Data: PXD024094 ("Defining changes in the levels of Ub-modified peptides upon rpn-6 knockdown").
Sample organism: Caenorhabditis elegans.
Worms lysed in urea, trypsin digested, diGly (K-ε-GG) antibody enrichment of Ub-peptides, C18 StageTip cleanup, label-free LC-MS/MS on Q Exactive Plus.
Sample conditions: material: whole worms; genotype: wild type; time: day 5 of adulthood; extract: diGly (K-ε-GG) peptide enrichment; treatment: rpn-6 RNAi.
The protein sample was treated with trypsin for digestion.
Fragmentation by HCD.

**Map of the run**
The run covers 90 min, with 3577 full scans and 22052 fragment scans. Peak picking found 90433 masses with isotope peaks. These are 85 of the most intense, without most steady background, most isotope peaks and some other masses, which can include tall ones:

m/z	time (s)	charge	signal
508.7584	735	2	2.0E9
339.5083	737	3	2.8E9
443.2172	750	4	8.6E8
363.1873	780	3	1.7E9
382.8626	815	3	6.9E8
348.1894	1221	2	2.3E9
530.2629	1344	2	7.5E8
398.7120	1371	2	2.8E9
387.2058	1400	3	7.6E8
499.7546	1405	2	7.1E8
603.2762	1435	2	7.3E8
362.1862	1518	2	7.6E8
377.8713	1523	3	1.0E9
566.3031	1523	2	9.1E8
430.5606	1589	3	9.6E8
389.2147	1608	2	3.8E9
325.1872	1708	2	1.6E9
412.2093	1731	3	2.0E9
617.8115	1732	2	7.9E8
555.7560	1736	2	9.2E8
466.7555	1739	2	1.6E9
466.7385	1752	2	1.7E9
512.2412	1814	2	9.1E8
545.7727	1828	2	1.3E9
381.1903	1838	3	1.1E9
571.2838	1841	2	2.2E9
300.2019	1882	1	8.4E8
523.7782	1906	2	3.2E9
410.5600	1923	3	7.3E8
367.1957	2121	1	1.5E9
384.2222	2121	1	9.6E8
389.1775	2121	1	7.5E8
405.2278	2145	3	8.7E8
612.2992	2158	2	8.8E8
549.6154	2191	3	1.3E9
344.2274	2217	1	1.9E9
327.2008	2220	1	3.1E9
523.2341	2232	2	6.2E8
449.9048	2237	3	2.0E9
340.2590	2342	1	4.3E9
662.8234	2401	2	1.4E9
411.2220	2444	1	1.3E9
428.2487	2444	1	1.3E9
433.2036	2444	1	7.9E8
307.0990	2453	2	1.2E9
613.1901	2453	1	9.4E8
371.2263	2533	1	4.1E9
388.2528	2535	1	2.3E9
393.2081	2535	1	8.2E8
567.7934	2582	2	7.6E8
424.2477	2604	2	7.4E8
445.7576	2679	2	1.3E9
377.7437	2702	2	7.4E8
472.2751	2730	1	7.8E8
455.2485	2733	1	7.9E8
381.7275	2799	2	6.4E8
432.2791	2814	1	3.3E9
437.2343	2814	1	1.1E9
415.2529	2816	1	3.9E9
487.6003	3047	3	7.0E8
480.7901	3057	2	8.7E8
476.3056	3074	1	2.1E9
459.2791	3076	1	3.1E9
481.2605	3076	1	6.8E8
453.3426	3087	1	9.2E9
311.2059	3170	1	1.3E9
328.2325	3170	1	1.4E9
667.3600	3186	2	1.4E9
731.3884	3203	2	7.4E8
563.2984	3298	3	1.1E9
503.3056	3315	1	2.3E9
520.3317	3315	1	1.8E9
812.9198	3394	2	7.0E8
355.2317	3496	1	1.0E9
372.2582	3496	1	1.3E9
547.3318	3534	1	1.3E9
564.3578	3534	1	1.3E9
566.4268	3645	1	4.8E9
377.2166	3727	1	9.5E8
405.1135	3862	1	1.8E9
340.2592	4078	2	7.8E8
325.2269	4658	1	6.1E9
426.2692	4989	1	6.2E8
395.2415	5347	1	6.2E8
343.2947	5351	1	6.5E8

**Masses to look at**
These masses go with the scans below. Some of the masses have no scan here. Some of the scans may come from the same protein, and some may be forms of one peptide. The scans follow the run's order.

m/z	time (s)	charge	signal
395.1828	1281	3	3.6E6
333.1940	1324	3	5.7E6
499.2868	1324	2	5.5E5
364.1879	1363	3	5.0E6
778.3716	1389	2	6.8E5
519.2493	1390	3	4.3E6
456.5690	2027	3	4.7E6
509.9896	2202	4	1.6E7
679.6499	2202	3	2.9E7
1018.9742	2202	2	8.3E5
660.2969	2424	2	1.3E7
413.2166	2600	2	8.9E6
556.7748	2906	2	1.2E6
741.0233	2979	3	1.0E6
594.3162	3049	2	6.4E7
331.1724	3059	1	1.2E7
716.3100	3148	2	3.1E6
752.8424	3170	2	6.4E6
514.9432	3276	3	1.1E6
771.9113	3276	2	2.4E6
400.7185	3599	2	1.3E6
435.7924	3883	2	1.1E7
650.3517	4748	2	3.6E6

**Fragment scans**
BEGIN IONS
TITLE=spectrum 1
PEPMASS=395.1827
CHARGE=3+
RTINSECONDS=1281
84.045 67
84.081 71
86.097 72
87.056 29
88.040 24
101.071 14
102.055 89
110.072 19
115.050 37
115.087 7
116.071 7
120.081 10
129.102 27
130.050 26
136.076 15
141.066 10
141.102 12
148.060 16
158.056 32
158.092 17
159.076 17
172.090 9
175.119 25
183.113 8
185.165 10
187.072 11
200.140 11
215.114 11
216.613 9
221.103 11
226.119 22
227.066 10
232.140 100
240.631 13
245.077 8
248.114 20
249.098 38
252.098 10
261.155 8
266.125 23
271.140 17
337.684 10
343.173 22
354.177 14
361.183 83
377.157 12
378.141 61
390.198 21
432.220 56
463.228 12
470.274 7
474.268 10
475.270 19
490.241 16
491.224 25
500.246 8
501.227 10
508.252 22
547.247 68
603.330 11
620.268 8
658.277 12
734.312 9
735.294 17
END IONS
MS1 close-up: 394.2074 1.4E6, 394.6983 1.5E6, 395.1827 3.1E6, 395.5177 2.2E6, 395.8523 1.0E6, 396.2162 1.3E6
Annotation: 84.05 Imm-E-H2O | 86.10 Imm-L/I | 88.04 Imm-D | 101.07 a_1 | 102.06 Imm-E | 110.07 Imm-H | 158.09 y_1-NH3 | 159.08 int. DA-CO | 172.09 y_3-H2O(2+) | 175.12 y_1 | 187.07 int. DA | 215.11 y_2-NH3 | 216.61 y_4(2+) | 227.07 int. ED-H2O | 232.14 y_2 | 245.08 int. ED | 248.11 b_2-H2O | 249.10 b_2-NH3 | 266.13 b_2 | 343.17 y_3-H2O | 361.18 y_3 | 377.16 b_3-H2O | 378.14 b_3-NH3 | 432.22 y_4 | 490.24 b_4-H2O | 491.22 b_4-NH3 | 508.25 b_4 | 547.25 y_5 | 620.27 b_5-NH3 | 658.28 y_6-H2O | 734.31 b_6-H2O | 735.29 b_6-NH3
Candidate peptides:
#1 QHELEDAEGR, firm, 99%
Source protein: Paramyosin (unc-15, P10567)

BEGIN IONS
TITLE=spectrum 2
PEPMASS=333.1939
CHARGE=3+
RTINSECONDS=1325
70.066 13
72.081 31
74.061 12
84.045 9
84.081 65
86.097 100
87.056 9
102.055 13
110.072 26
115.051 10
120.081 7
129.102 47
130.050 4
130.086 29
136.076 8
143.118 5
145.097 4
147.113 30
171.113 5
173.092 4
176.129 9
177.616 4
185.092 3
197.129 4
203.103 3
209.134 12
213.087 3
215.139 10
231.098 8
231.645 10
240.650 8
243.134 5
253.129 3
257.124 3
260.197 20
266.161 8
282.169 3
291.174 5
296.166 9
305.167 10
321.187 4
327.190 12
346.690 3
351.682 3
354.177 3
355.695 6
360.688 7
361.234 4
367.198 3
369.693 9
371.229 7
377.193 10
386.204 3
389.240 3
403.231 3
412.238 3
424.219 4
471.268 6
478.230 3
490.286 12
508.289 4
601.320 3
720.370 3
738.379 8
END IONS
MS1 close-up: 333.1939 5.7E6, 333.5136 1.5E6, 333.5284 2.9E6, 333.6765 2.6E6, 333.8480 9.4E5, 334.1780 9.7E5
Annotation: 74.06 y_1(2+) | 84.05 Imm-E-H2O | 84.08 Imm-K-NH3 | 86.10 Imm-L/I | 102.06 Imm-E | 110.07 Imm-H | 129.10 y_1-H2O | 130.09 y_1-NH3 | 147.11 y_1 | 203.10 int. ET-CO | 213.09 int. ET-H2O | 215.14 int. LE-CO | 231.10 int. ET | 243.13 int. LE | 260.20 y_2 | 266.16 b_2 | 296.17 b_5-H2O(2+) | 327.19 precursor-H2O(3+) | 360.69 b_6-H2O(2+) | 361.23 b_3-H2O | 369.69 b_6(2+) | 371.23 y_3-H2O | 389.24 y_3 | 490.29 y_4 | 508.29 b_4 | 601.32 y_5-H2O | 720.37 b_6-H2O | 738.38 b_6
Candidate peptides:
#1 HKLETEIK, firm, 98%
Source protein: Rootletin-like coiled-coil domain-containing protein (lfi-1, A0A5E4LWV7)

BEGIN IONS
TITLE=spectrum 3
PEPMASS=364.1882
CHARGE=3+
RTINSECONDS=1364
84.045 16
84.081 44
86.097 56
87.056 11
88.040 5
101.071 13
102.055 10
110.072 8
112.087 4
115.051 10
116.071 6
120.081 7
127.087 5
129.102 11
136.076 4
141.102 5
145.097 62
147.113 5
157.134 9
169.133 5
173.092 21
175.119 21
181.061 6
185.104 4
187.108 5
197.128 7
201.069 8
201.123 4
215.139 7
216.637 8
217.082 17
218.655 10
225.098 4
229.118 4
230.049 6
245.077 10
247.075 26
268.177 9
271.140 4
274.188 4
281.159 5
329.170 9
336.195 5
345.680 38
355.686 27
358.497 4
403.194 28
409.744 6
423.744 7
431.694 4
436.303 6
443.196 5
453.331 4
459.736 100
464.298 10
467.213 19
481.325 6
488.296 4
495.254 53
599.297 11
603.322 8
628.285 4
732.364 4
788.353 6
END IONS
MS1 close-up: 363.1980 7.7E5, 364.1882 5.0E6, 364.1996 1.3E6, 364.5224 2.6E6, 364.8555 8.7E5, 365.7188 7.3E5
Annotation: 84.05 Imm-E-H2O | 86.10 Imm-L/I | 88.04 Imm-D | 102.06 Imm-E | 112.09 Imm-R-NH3 | 145.10 a_2 | 173.09 b_2 | 175.12 y_1 | 201.12 int. LD-CO | 216.64 y_3(2+) | 217.08 int. DE-CO | 229.12 int. LD | 245.08 int. DE | 281.16 y_4(2+) | 345.68 y_5(2+) | 403.19 y_6(2+) | 459.74 y_7(2+) | 495.25 y_8(2+) | 788.35 y_6-NH3
Candidate peptides:
#1 TALDEETRR, firm, 99%
Source protein: Paramyosin (unc-15, P10567)

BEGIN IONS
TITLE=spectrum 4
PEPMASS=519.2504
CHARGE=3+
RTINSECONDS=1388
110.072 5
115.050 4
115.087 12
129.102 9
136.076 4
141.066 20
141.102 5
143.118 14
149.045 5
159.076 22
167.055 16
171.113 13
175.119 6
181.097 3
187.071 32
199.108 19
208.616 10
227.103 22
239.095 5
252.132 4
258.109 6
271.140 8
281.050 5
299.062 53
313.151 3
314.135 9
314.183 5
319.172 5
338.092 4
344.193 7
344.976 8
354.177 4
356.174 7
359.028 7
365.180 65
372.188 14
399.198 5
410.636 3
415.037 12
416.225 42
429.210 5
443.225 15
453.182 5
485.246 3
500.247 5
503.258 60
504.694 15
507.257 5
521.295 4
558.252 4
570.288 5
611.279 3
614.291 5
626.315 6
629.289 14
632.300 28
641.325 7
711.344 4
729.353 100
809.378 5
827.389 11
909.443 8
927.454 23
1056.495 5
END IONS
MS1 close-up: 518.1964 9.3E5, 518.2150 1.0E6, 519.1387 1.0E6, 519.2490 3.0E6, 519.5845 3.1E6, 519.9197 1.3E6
Annotation: 159.08 a_2 | 171.11 int. PT-CO | 175.12 y_1 | 181.10 int. PT-H2O | 187.07 b_2 | 199.11 int. PT | 208.62 y_4(2+) | 227.10 int. EP | 252.13 y_5(2+) | 258.11 b_3 | 314.14 int. PES | 314.18 int. AK(gg) | 319.17 y_3 | 344.19 int. K(gg)E-CO | 354.18 int. K(gg)E-H2O | 356.17 y_7-H2O(2+) | 365.18 y_7(2+) | 372.19 int. K(gg)E | 399.20 y_4-NH3 | 416.23 y_4 | 429.21 int. DAK(gg) | 443.23 int. AK(gg)E | 485.25 y_5-H2O | 500.25 b_4 | 503.26 y_5 | 558.25 int. DAK(gg)E | 570.29 int. K(gg)EPT | 611.28 b_5-H2O | 614.29 y_6-H2O | 629.29 b_5 | 632.30 y_6 | 711.34 y_7-H2O | 729.35 y_7 | 809.38 b_7-H2O | 827.39 b_7 | 909.44 y_9-H2O | 927.45 y_9 | 1056.50 y_10
Candidate peptides:
#1 ADAK(gg)EPTPESPGSR, firm, 99%
Source protein: Rootletin-like coiled-coil domain-containing protein (lfi-1, A0A5E4LWV7)

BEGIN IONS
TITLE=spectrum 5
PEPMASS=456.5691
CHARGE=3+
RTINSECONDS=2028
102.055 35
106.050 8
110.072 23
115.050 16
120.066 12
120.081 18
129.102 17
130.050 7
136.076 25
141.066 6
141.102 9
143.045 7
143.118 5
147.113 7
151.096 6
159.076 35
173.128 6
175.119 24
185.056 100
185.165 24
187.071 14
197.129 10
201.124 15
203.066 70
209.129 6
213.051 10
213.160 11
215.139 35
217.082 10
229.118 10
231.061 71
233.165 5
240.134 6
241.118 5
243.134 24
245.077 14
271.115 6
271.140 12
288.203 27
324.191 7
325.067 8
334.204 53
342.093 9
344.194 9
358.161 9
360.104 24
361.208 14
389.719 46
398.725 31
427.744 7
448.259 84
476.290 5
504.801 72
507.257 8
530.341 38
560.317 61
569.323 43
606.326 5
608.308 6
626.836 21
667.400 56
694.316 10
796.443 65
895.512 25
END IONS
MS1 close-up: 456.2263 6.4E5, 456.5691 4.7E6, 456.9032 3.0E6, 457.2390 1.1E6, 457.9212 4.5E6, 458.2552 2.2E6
Annotation: 102.06 Imm-E | 110.07 Imm-H | 175.12 y_1 | 185.17 int. LV-CO | 201.12 int. VE-CO | 203.07 a_2 | 213.05 b_2-H2O | 213.16 int. LV | 215.14 int. EL-CO | 217.08 int. DE-CO | 229.12 int. VE | 231.06 b_2 | 243.13 int. EL | 245.08 int. DE | 288.20 y_2 | 334.20 y_4(2+) | 342.09 b_3-H2O | 358.16 int. DEL | 360.10 b_3 | 389.72 y_5-H2O(2+) | 398.73 y_5(2+) | 448.26 y_6(2+) | 504.80 y_7(2+) | 530.34 y_3 | 560.32 y_8-H2O(2+) | 569.32 y_8(2+) | 626.84 y_9(2+) | 667.40 y_4 | 796.44 y_5 | 895.51 y_6
Candidate peptides:
#1 DDELVEHK(gg)IR, firm, 99%
Source protein: Rootletin-like coiled-coil domain-containing protein (lfi-1, A0A5E4LWV7)

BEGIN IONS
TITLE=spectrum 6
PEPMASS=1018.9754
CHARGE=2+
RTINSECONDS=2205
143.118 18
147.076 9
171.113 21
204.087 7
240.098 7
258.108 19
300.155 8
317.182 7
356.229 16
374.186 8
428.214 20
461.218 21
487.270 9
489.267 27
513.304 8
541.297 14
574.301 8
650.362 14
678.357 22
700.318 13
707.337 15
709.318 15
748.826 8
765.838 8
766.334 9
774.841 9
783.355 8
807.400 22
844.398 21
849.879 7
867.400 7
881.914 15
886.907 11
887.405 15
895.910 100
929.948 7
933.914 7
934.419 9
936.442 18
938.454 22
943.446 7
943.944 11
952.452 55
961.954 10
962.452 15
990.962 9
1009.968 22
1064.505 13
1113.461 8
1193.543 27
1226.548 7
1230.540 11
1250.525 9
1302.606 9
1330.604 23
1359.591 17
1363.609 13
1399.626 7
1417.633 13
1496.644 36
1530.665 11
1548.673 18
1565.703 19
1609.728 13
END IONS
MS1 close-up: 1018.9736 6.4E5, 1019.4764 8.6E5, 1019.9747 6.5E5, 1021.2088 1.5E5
Annotation: 143.12 a_2 | 171.11 b_2 | 240.10 int. EQ-H2O | 258.11 int. EQ | 300.16 b_3 | 356.23 int. K(gg)I | 374.19 int. MK(gg) | 428.21 b_4 | 461.22 int. SMK(gg) | 487.27 int. MK(gg)I | 489.27 y_3 | 513.30 a_5 | 541.30 b_5 | 574.30 int. SMK(gg)I | 650.36 a_6 | 678.36 b_6 | 700.32 b_12-H2O(2+) | 707.34 y_5 | 709.32 b_12(2+) | 748.83 y_11(2+) | 765.84 b_13-H2O(2+) | 766.33 b_13-NH3(2+) | 774.84 b_13(2+) | 807.40 b_7 | 844.40 y_6 | 886.91 b_14-H2O(2+) | 887.41 b_14-NH3(2+) | 895.91 b_14(2+) | 933.91 y_14(2+) | 934.42 y_14(2+) M+1 | 936.44 b_8 | 943.45 b_15-H2O(2+) | 943.94 b_15-NH3(2+) | 952.45 b_15(2+) | 1009.97 precursor-H2O(2+) | 1064.51 b_9 | 1193.54 b_10 | 1230.54 y_9 | 1302.61 a_11 | 1330.60 b_11 | 1359.59 y_10 | 1399.63 b_12-H2O | 1417.63 b_12 | 1496.64 y_11 | 1530.67 b_13-H2O | 1548.67 b_13 | 1609.73 y_12
Candidate peptides:
#1 AVEQLHEEQEHSMK(gg)ID, firm, 99%
Source protein: Paramyosin (unc-15, P10567)

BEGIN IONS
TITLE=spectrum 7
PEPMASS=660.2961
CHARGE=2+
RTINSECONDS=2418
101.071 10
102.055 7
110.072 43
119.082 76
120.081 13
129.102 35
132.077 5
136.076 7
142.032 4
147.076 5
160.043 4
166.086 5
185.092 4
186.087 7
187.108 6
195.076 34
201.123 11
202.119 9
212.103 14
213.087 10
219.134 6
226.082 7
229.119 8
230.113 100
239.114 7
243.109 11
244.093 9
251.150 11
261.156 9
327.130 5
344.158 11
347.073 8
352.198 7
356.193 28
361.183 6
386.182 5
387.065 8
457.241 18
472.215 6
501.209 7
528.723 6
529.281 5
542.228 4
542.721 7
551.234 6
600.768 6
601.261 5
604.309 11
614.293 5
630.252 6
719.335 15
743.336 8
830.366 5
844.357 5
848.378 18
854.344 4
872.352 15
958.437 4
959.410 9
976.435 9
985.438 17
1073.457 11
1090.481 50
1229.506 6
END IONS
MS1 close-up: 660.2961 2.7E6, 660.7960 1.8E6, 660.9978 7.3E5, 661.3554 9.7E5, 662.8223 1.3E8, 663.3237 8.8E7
Annotation: 101.07 Imm-Q | 102.06 Imm-E | 110.07 Imm-H | 120.08 Imm-F | 201.12 y_2-H2O | 202.12 a_2 | 212.10 b_2-H2O | 213.09 b_2-NH3 | 219.13 y_2 | 230.11 b_2 | 239.11 int. TH | 243.11 int. QN | 251.15 int. HI | 327.13 b_3-NH3 | 344.16 b_3 | 352.20 int. THI | 356.19 y_3 | 386.18 int. FTH | 457.24 y_4 | 472.22 b_4 | 501.21 int. DFTH | 542.23 b_9-H2O(2+) | 542.72 b_9-NH3(2+) | 551.23 b_9(2+) | 600.77 y_10-H2O(2+) | 601.26 b_5 | 604.31 y_5 | 719.34 y_6 | 830.37 y_7-H2O | 848.38 y_7 | 959.41 y_8-NH3 | 976.44 y_8 | 1073.46 y_9-NH3 | 1090.48 y_9
Candidate peptides:
#1 TQNQEDFTHIS, firm, 99%
Source protein: NLPC_P60 domain-containing protein (CELE_H03A11.2, G5EFE3)

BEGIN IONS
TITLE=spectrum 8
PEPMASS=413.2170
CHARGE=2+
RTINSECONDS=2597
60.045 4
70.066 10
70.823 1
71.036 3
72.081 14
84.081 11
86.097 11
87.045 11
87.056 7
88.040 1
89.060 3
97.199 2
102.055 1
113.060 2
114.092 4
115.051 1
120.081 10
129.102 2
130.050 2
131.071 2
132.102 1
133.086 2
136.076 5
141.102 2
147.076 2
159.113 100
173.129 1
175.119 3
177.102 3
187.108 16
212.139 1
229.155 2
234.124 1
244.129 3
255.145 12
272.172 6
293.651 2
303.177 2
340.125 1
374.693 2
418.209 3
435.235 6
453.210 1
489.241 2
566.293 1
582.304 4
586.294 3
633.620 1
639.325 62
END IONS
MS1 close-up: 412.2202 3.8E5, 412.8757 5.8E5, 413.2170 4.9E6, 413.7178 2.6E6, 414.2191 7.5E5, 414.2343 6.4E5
Annotation: 60.05 a_1 | 70.07 Imm-P | 72.08 Imm-V | 120.08 Imm-F | 136.08 Imm-Y | 159.11 a_2 | 175.12 y_1 | 187.11 b_2 | 244.13 b_3 | 255.15 y_2-NH3 | 272.17 y_2 | 418.21 y_3-NH3 | 435.24 y_3 | 582.30 y_4 | 639.33 y_5
Candidate peptides:
#1 SVGFYPR, firm, 98%
Source protein: Rootletin-like coiled-coil domain-containing protein (lfi-1, A0A5E4LWV7)

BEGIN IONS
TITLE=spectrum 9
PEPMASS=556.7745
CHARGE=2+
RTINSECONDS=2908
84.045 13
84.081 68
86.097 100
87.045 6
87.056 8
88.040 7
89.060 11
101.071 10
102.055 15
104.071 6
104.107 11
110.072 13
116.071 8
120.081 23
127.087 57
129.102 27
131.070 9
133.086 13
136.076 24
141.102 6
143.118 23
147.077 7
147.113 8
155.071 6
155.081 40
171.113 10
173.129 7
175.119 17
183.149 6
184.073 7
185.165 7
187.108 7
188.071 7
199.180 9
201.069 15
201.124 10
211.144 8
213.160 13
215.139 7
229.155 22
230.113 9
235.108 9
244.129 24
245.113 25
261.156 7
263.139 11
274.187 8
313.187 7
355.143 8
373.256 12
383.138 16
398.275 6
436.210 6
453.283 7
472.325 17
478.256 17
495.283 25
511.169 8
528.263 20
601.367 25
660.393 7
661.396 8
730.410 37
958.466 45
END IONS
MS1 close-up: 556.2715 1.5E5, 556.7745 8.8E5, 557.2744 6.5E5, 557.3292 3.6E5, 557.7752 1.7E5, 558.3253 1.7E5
Annotation: 84.05 Imm-E-H2O | 102.06 Imm-E | 127.09 a_2 | 155.08 b_2 | 175.12 y_1 | 274.19 y_2 | 355.14 a_3 | 373.26 y_3 | 383.14 b_3 | 472.33 y_4 | 528.26 y_8(2+) | 601.37 y_5 | 730.41 y_6 | 958.47 y_7
Candidate peptides:
#1 GPC(nem)EEVVVR, firm, 99%
Source protein: Calponin-homology (CH) domain-containing protein (fln-1, U4PBJ9)

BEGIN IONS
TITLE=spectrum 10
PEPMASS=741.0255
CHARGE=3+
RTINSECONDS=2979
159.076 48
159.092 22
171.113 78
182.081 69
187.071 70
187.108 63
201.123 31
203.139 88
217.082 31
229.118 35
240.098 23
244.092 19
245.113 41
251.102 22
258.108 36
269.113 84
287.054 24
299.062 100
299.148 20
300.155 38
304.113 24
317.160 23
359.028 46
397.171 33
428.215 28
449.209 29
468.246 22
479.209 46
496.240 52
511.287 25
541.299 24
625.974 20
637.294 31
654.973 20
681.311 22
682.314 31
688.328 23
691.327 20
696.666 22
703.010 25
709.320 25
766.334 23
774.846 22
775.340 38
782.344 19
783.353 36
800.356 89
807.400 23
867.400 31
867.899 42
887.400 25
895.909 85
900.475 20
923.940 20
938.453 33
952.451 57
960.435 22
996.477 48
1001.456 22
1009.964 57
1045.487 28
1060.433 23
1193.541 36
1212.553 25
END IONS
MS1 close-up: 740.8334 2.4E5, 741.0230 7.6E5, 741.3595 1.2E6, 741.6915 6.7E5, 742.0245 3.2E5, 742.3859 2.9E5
Relative to scan 6, this peptide measures about 184.12 Da heavier. Recurring here: scan 6's b_4, b_5, b_7, b_10, b_12(2+), b_13(2+), b_14(2+) and b_15(2+).
Annotation: 171.11 b_2 | 203.14 y_2 | 300.16 b_3 | 428.22 b_4 | 541.30 b_5 | 709.32 b_12(2+) | 766.33 b_13-NH3(2+) | 774.85 b_13(2+) | 807.40 b_7 | 887.40 b_14-NH3(2+) | 895.91 b_14(2+) | 952.45 b_15(2+) | 1001.46 b_16-NH3(2+) | 1009.96 b_16(2+) | 1045.49 b_17(2+) | 1193.54 b_10
Candidate peptides:
#1 AVEQLHEEQEHSMK(gg)IDAL, firm, 99%
Source protein: Paramyosin (unc-15, P10567)

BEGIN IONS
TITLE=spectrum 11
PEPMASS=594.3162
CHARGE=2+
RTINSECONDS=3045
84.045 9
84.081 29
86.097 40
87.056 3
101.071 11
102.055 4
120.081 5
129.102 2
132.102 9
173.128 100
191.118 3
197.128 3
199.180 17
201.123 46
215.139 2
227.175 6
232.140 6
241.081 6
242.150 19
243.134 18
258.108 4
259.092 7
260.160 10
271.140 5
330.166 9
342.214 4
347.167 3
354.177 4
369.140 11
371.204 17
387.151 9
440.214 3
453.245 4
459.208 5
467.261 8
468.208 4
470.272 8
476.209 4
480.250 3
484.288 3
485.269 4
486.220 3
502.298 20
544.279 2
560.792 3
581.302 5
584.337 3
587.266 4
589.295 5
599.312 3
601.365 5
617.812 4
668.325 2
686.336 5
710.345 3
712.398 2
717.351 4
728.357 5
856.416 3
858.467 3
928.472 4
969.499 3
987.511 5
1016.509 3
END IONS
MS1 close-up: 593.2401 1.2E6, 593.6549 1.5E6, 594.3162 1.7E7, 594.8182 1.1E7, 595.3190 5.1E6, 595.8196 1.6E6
Annotation: 84.05 Imm-E-H2O | 86.10 Imm-L/I | 101.07 Imm-Q | 102.06 Imm-E | 132.10 y_1 | 173.13 a_2 | 201.12 b_2 | 241.08 int. EE-H2O | 242.15 y_2-H2O | 243.13 y_2-NH3 | 258.11 int. EQ | 259.09 int. EE | 260.16 y_2 | 330.17 b_3 | 342.21 int. VK(gg) | 369.14 int. EEQ-H2O | 371.20 int. K(gg)Q | 387.15 int. EEQ | 459.21 b_4 | 470.27 int. QVK(gg) | 484.29 y_3-H2O | 485.27 y_3-NH3 | 486.22 int. EEQV | 502.30 y_3 | 584.34 y_4-NH3 | 587.27 b_5 | 599.31 int. EQVK(gg) | 601.37 y_4 | 668.33 b_6-H2O | 686.34 b_6 | 712.40 y_5-NH3 | 858.47 y_6 | 928.47 b_7 | 969.50 y_7-H2O | 987.51 y_7
Candidate peptides:
#1 SLEEQVK(gg)QL, firm, 99%
Source protein: Paramyosin (unc-15, P10567)

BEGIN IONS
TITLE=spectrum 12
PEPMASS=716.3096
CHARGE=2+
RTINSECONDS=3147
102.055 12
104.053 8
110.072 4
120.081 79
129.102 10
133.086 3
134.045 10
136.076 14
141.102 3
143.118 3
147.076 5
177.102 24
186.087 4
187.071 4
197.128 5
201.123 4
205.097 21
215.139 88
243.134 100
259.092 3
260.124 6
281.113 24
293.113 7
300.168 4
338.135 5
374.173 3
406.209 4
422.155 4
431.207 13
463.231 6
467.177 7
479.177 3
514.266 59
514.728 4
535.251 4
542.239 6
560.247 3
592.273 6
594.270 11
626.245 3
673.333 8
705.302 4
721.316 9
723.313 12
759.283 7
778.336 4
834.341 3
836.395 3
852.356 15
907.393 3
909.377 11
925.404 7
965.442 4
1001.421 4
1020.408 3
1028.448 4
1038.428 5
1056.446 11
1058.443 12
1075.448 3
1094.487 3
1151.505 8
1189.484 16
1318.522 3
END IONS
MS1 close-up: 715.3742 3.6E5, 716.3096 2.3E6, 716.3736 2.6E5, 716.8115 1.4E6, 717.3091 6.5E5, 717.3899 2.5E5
Annotation: 102.06 Imm-E | 104.05 Imm-M | 120.08 Imm-F | 134.05 y_1 | 136.08 Imm-Y | 177.10 int. GF-CO | 187.07 int. EG | 205.10 int. GF | 215.14 a_2 | 243.13 b_2 | 259.09 int. EE | 281.11 y_2 | 293.11 int. YE | 300.17 int. GK(gg) | 338.14 y_3 | 374.17 b_3 | 406.21 int. K(gg)Y | 422.16 int. YEE | 431.21 int. MGK(gg) | 463.23 int. GK(gg)Y | 467.18 y_4 | 479.18 int. YEEG | 535.25 int. K(gg)YE | 560.25 int. EMGK(gg) | 592.27 int. GK(gg)YE | 594.27 int. MGK(gg)Y | 673.33 b_5 | 759.28 y_6 | 836.40 b_6 | 965.44 b_7 | 1001.42 y_7 | 1058.44 y_8 | 1094.49 b_8 | 1151.51 b_9 | 1189.48 y_9 | 1318.52 y_10
Candidate peptides:
#1 IEMGK(gg)YEEGFD, firm, 99%
Source protein: Histone H1 (CELE_ZK484.3, O44895)

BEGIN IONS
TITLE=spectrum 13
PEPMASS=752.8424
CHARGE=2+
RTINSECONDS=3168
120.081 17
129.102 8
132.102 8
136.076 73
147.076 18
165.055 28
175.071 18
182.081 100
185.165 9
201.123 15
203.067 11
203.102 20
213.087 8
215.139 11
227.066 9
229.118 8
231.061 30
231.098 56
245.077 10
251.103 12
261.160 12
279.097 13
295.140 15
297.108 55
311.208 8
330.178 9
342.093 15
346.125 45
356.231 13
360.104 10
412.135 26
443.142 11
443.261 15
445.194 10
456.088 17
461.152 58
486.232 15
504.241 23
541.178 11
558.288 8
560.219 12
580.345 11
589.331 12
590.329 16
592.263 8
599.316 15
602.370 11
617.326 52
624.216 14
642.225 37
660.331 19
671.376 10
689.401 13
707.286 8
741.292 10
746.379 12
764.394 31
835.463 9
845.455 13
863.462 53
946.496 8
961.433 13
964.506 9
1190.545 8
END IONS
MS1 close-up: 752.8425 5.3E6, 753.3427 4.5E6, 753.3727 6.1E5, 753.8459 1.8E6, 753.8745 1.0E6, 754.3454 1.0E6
Annotation: 120.08 Imm-F | 136.08 Imm-Y | 147.08 a_2 | 175.07 b_2 | 182.08 y_1 | 201.12 int. VT | 203.07 int. DD-CO | 203.10 int. TE-CO | 213.09 int. TE-H2O | 227.07 int. ED-H2O | 231.06 int. DD | 231.10 int. TE | 245.08 int. ED | 261.16 int. IF | 279.10 y_2-H2O | 297.11 y_2 | 330.18 int. SK(gg) | 342.09 int. EDD-H2O | 346.13 int. TED | 356.23 int. K(gg)I | 360.10 int. EDD | 412.14 y_3 | 443.26 int. SK(gg)I | 445.19 int. VTED | 461.15 int. TEDD | 486.23 b_4-H2O | 504.24 b_4 | 541.18 y_4 | 589.33 a_5 | 590.33 int. SK(gg)IF | 599.32 b_5-H2O | 602.37 int. K(gg)IFV | 617.33 b_5 | 624.22 y_5-H2O | 642.23 y_5 | 741.29 y_6 | 746.38 b_6-H2O | 764.39 b_6 | 835.46 a_7 | 845.46 b_7-H2O | 863.46 b_7 | 946.50 b_8-H2O | 964.51 b_8
Candidate peptides:
#1 SSSK(gg)IFVTEDDY, firm, 99%
Source protein: Paramyosin (unc-15, P10567)

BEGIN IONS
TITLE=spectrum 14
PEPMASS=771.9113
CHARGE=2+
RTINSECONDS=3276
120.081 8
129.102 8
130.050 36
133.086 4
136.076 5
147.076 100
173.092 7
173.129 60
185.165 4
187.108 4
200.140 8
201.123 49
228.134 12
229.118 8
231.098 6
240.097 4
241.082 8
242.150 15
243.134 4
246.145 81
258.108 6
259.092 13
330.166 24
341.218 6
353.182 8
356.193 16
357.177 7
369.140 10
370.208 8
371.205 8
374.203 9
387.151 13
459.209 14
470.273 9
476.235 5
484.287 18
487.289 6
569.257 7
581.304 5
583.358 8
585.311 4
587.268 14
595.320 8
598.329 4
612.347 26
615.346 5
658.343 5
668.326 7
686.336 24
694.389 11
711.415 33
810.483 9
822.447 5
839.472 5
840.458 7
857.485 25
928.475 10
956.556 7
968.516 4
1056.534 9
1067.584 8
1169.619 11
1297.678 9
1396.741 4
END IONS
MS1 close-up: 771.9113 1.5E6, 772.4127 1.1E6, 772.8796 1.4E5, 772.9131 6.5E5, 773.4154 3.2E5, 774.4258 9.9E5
Against scan 11, this peptide measures about 355.19 Da heavier. Shared peaks include scan 11's b_2, b_3, b_4, b_5, b_6 and b_7. Moved by the same mass: that scan's y_1 to 487.29 (y_4 here), y_2 to 615.35 (y_5 here), y_3 to 857.49 (y_6 here), y_4 to 956.56 (y_7 here).
Annotation: 130.05 y_1-NH3 | 147.08 y_1 | 173.13 a_2 | 201.12 b_2 | 228.13 y_2-H2O | 229.12 y_2-NH3 | 231.10 int. EE-CO | 240.10 int. EQ-H2O | 241.08 int. EE-H2O | 242.15 int. QL | 243.13 int. LE | 246.15 y_2 | 258.11 int. EQ | 259.09 int. EE | 330.17 b_3 | 341.22 int. LQV | 356.19 y_3-H2O | 357.18 y_3-NH3 | 369.14 int. EEQ-H2O | 370.21 int. QLQ | 371.21 int. K(gg)Q | 374.20 y_3 | 387.15 int. EEQ | 459.21 b_4 | 470.27 int. QVK(gg) | 484.29 int. K(gg)QL | 487.29 y_4 | 569.26 b_5-H2O | 583.36 int. VK(gg)QL | 585.31 b_9(2+) | 587.27 b_5 | 598.33 int. QVK(gg)Q | 612.35 int. K(gg)QLQ | 615.35 y_5 | 658.34 a_6 | 668.33 b_6-H2O | 686.34 b_6 | 840.46 y_6-NH3 | 857.49 y_6 | 928.48 b_7 | 956.56 y_7 | 1056.53 b_8 | 1067.58 y_8-NH3 | 1169.62 b_9 | 1297.68 b_10 | 1396.74 b_11
Candidate peptides:
#1 SLEEQVK(gg)QLQVQ, firm, 99%
Source protein: Paramyosin (unc-15, P10567)

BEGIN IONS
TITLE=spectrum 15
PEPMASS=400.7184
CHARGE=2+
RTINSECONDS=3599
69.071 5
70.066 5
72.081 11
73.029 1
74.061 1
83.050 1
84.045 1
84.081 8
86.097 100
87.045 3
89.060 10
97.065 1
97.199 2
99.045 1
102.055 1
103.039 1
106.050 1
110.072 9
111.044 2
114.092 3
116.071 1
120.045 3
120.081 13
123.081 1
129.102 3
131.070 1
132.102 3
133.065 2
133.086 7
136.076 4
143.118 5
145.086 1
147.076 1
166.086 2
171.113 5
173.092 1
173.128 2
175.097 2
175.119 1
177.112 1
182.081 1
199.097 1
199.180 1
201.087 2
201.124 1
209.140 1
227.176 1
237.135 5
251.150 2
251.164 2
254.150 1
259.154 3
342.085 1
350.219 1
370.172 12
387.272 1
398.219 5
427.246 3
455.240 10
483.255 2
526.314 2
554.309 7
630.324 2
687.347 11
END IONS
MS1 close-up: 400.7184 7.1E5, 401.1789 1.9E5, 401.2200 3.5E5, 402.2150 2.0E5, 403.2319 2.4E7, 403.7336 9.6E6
Annotation: 72.08 Imm-V | 86.10 Imm-L/I | 110.07 Imm-H | 120.08 Imm-F | 143.12 a_2 | 171.11 b_2 | 209.14 int. HV-CO | 237.14 int. HV | 251.15 int. IH | 350.22 int. IHV | 370.17 y_3 | 398.22 int. FIH | 455.24 int. GFIH | 483.26 y_4 | 630.32 y_5 | 687.35 y_6
Candidate peptides:
#1 IGFIHVD, tentative, 55%
Source protein: Calponin-homology (CH) domain-containing protein (fln-1, U4PBJ9), if the peptide is right

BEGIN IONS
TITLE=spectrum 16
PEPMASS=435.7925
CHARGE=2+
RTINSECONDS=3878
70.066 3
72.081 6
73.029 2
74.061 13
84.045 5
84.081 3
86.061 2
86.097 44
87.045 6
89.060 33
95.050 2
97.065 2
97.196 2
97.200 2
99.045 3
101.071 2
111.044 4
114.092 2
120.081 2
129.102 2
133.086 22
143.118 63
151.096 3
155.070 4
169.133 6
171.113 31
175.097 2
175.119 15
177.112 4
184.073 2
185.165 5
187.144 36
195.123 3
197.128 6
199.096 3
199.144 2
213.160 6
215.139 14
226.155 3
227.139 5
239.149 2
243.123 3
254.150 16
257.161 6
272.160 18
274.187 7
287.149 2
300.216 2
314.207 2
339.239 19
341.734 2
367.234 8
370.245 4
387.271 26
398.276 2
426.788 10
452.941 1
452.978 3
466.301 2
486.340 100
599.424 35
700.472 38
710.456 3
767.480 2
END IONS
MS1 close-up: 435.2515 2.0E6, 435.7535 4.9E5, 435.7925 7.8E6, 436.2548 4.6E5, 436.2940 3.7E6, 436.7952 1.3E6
Annotation: 72.08 Imm-V | 74.06 Imm-T | 86.10 Imm-L/I | 143.12 a_2 | 171.11 b_2 | 175.12 y_1 | 185.17 int. IV-CO | 187.14 int. LT-CO | 197.13 int. LT-H2O | 213.16 int. IV | 215.14 int. LT | 254.15 b_3-H2O | 257.16 y_2-NH3 | 272.16 b_3 | 274.19 y_2 | 300.22 y_5(2+) | 314.21 int. TIV | 341.73 y_6-H2O(2+) | 367.23 b_4-H2O | 370.25 y_3-NH3 | 387.27 y_3 | 398.28 y_7-H2O(2+) | 426.79 precursor-H2O(2+) | 466.30 b_5-H2O | 486.34 y_4 | 599.42 y_5 | 700.47 y_6
Candidate peptides:
#1 GLTIVIVR, firm, 99%
Source protein: Probable phosphoserine aminotransferase (F26H9.5, P91856)

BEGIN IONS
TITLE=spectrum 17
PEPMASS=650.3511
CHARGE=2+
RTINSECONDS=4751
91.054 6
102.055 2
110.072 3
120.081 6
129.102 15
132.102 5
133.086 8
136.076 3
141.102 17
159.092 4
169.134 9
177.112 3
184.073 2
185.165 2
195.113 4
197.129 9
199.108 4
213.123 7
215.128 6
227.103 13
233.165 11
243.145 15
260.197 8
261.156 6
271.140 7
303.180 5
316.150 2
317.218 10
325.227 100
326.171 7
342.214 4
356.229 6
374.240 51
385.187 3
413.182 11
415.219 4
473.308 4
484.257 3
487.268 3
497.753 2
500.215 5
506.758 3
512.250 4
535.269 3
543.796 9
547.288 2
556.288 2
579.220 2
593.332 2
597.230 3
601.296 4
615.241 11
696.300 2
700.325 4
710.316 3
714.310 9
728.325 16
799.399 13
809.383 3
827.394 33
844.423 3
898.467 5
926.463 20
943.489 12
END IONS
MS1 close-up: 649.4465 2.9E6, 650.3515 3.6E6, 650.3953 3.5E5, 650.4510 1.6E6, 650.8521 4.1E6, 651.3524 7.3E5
Annotation: 102.06 Imm-E | 132.10 y_1 | 159.09 Imm-W | 169.13 a_2 | 197.13 b_2 | 316.15 int. SDL | 326.17 b_3 | 356.23 y_2-H2O | 374.24 y_2 | 413.18 int. PEW | 415.22 int. SDLV | 473.31 y_3 | 484.26 a_4 | 500.22 int. PEWS | 512.25 b_4 | 615.24 int. PEWSD | 696.30 b_6-H2O | 714.31 b_6 | 728.33 int. PEWSDL | 799.40 a_7 | 809.38 b_7-H2O | 827.39 b_7 | 898.47 a_8 | 926.46 b_8
Candidate peptides:
#1 VPEWSDLVK(gg)L, firm, 99%
Source protein: Small ribosomal subunit protein eS19 (rps-19, O18650)

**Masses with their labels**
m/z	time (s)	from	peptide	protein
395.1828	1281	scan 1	QHELEDAEGR	unc-15
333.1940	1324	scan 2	HKLETEIK	lfi-1
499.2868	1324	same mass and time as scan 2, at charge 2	HKLETEIK	lfi-1
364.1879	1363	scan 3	TALDEETRR	unc-15
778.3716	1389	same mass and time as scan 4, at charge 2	ADAK(gg)EPTPESPGSR	lfi-1
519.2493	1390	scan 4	ADAK(gg)EPTPESPGSR	lfi-1
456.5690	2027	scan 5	DDELVEHK(gg)IR	lfi-1
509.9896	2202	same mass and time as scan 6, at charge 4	AVEQLHEEQEHSMK(gg)ID	unc-15
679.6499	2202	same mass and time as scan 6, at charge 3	AVEQLHEEQEHSMK(gg)ID	unc-15
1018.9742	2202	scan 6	AVEQLHEEQEHSMK(gg)ID	unc-15
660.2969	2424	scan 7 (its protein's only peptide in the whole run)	TQNQEDFTHIS	NLPC_P60 domain-containing protein (G5EFE3) (rests on one peptide)
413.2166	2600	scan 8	SVGFYPR	lfi-1
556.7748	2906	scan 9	GPC(nem)EEVVVR	fln-1
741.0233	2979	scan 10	AVEQLHEEQEHSMK(gg)IDAL	unc-15
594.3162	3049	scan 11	SLEEQVK(gg)QL	unc-15
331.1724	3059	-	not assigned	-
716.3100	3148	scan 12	IEMGK(gg)YEEGFD	Histone H1 (O44895)
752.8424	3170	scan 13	SSSK(gg)IFVTEDDY	unc-15
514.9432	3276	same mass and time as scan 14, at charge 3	SLEEQVK(gg)QLQVQ	unc-15
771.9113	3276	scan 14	SLEEQVK(gg)QLQVQ	unc-15
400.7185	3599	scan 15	IGFIHVD (uncertain)	fln-1, if the peptide is right
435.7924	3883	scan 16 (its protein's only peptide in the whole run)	GLTIVIVR	F26H9.5 (rests on one peptide)
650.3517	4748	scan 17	VPEWSDLVK(gg)L	rps-19

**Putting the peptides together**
- Scans 1, 3, 6, 10, 11, 13 and 14: 7 peptides of Paramyosin (unc-15, P10567). These scans cover residues 693-710, 713-724, 752-760, 828-837 and 861-872 of its 872 residues.
- Scans 2, 4, 5 and 8: 4 peptides of Rootletin-like coiled-coil domain-containing protein (lfi-1, A0A5E4LWV7). These scans cover residues 130-143, 866-873, 1149-1158 and 2273-2279 of its 2401 residues.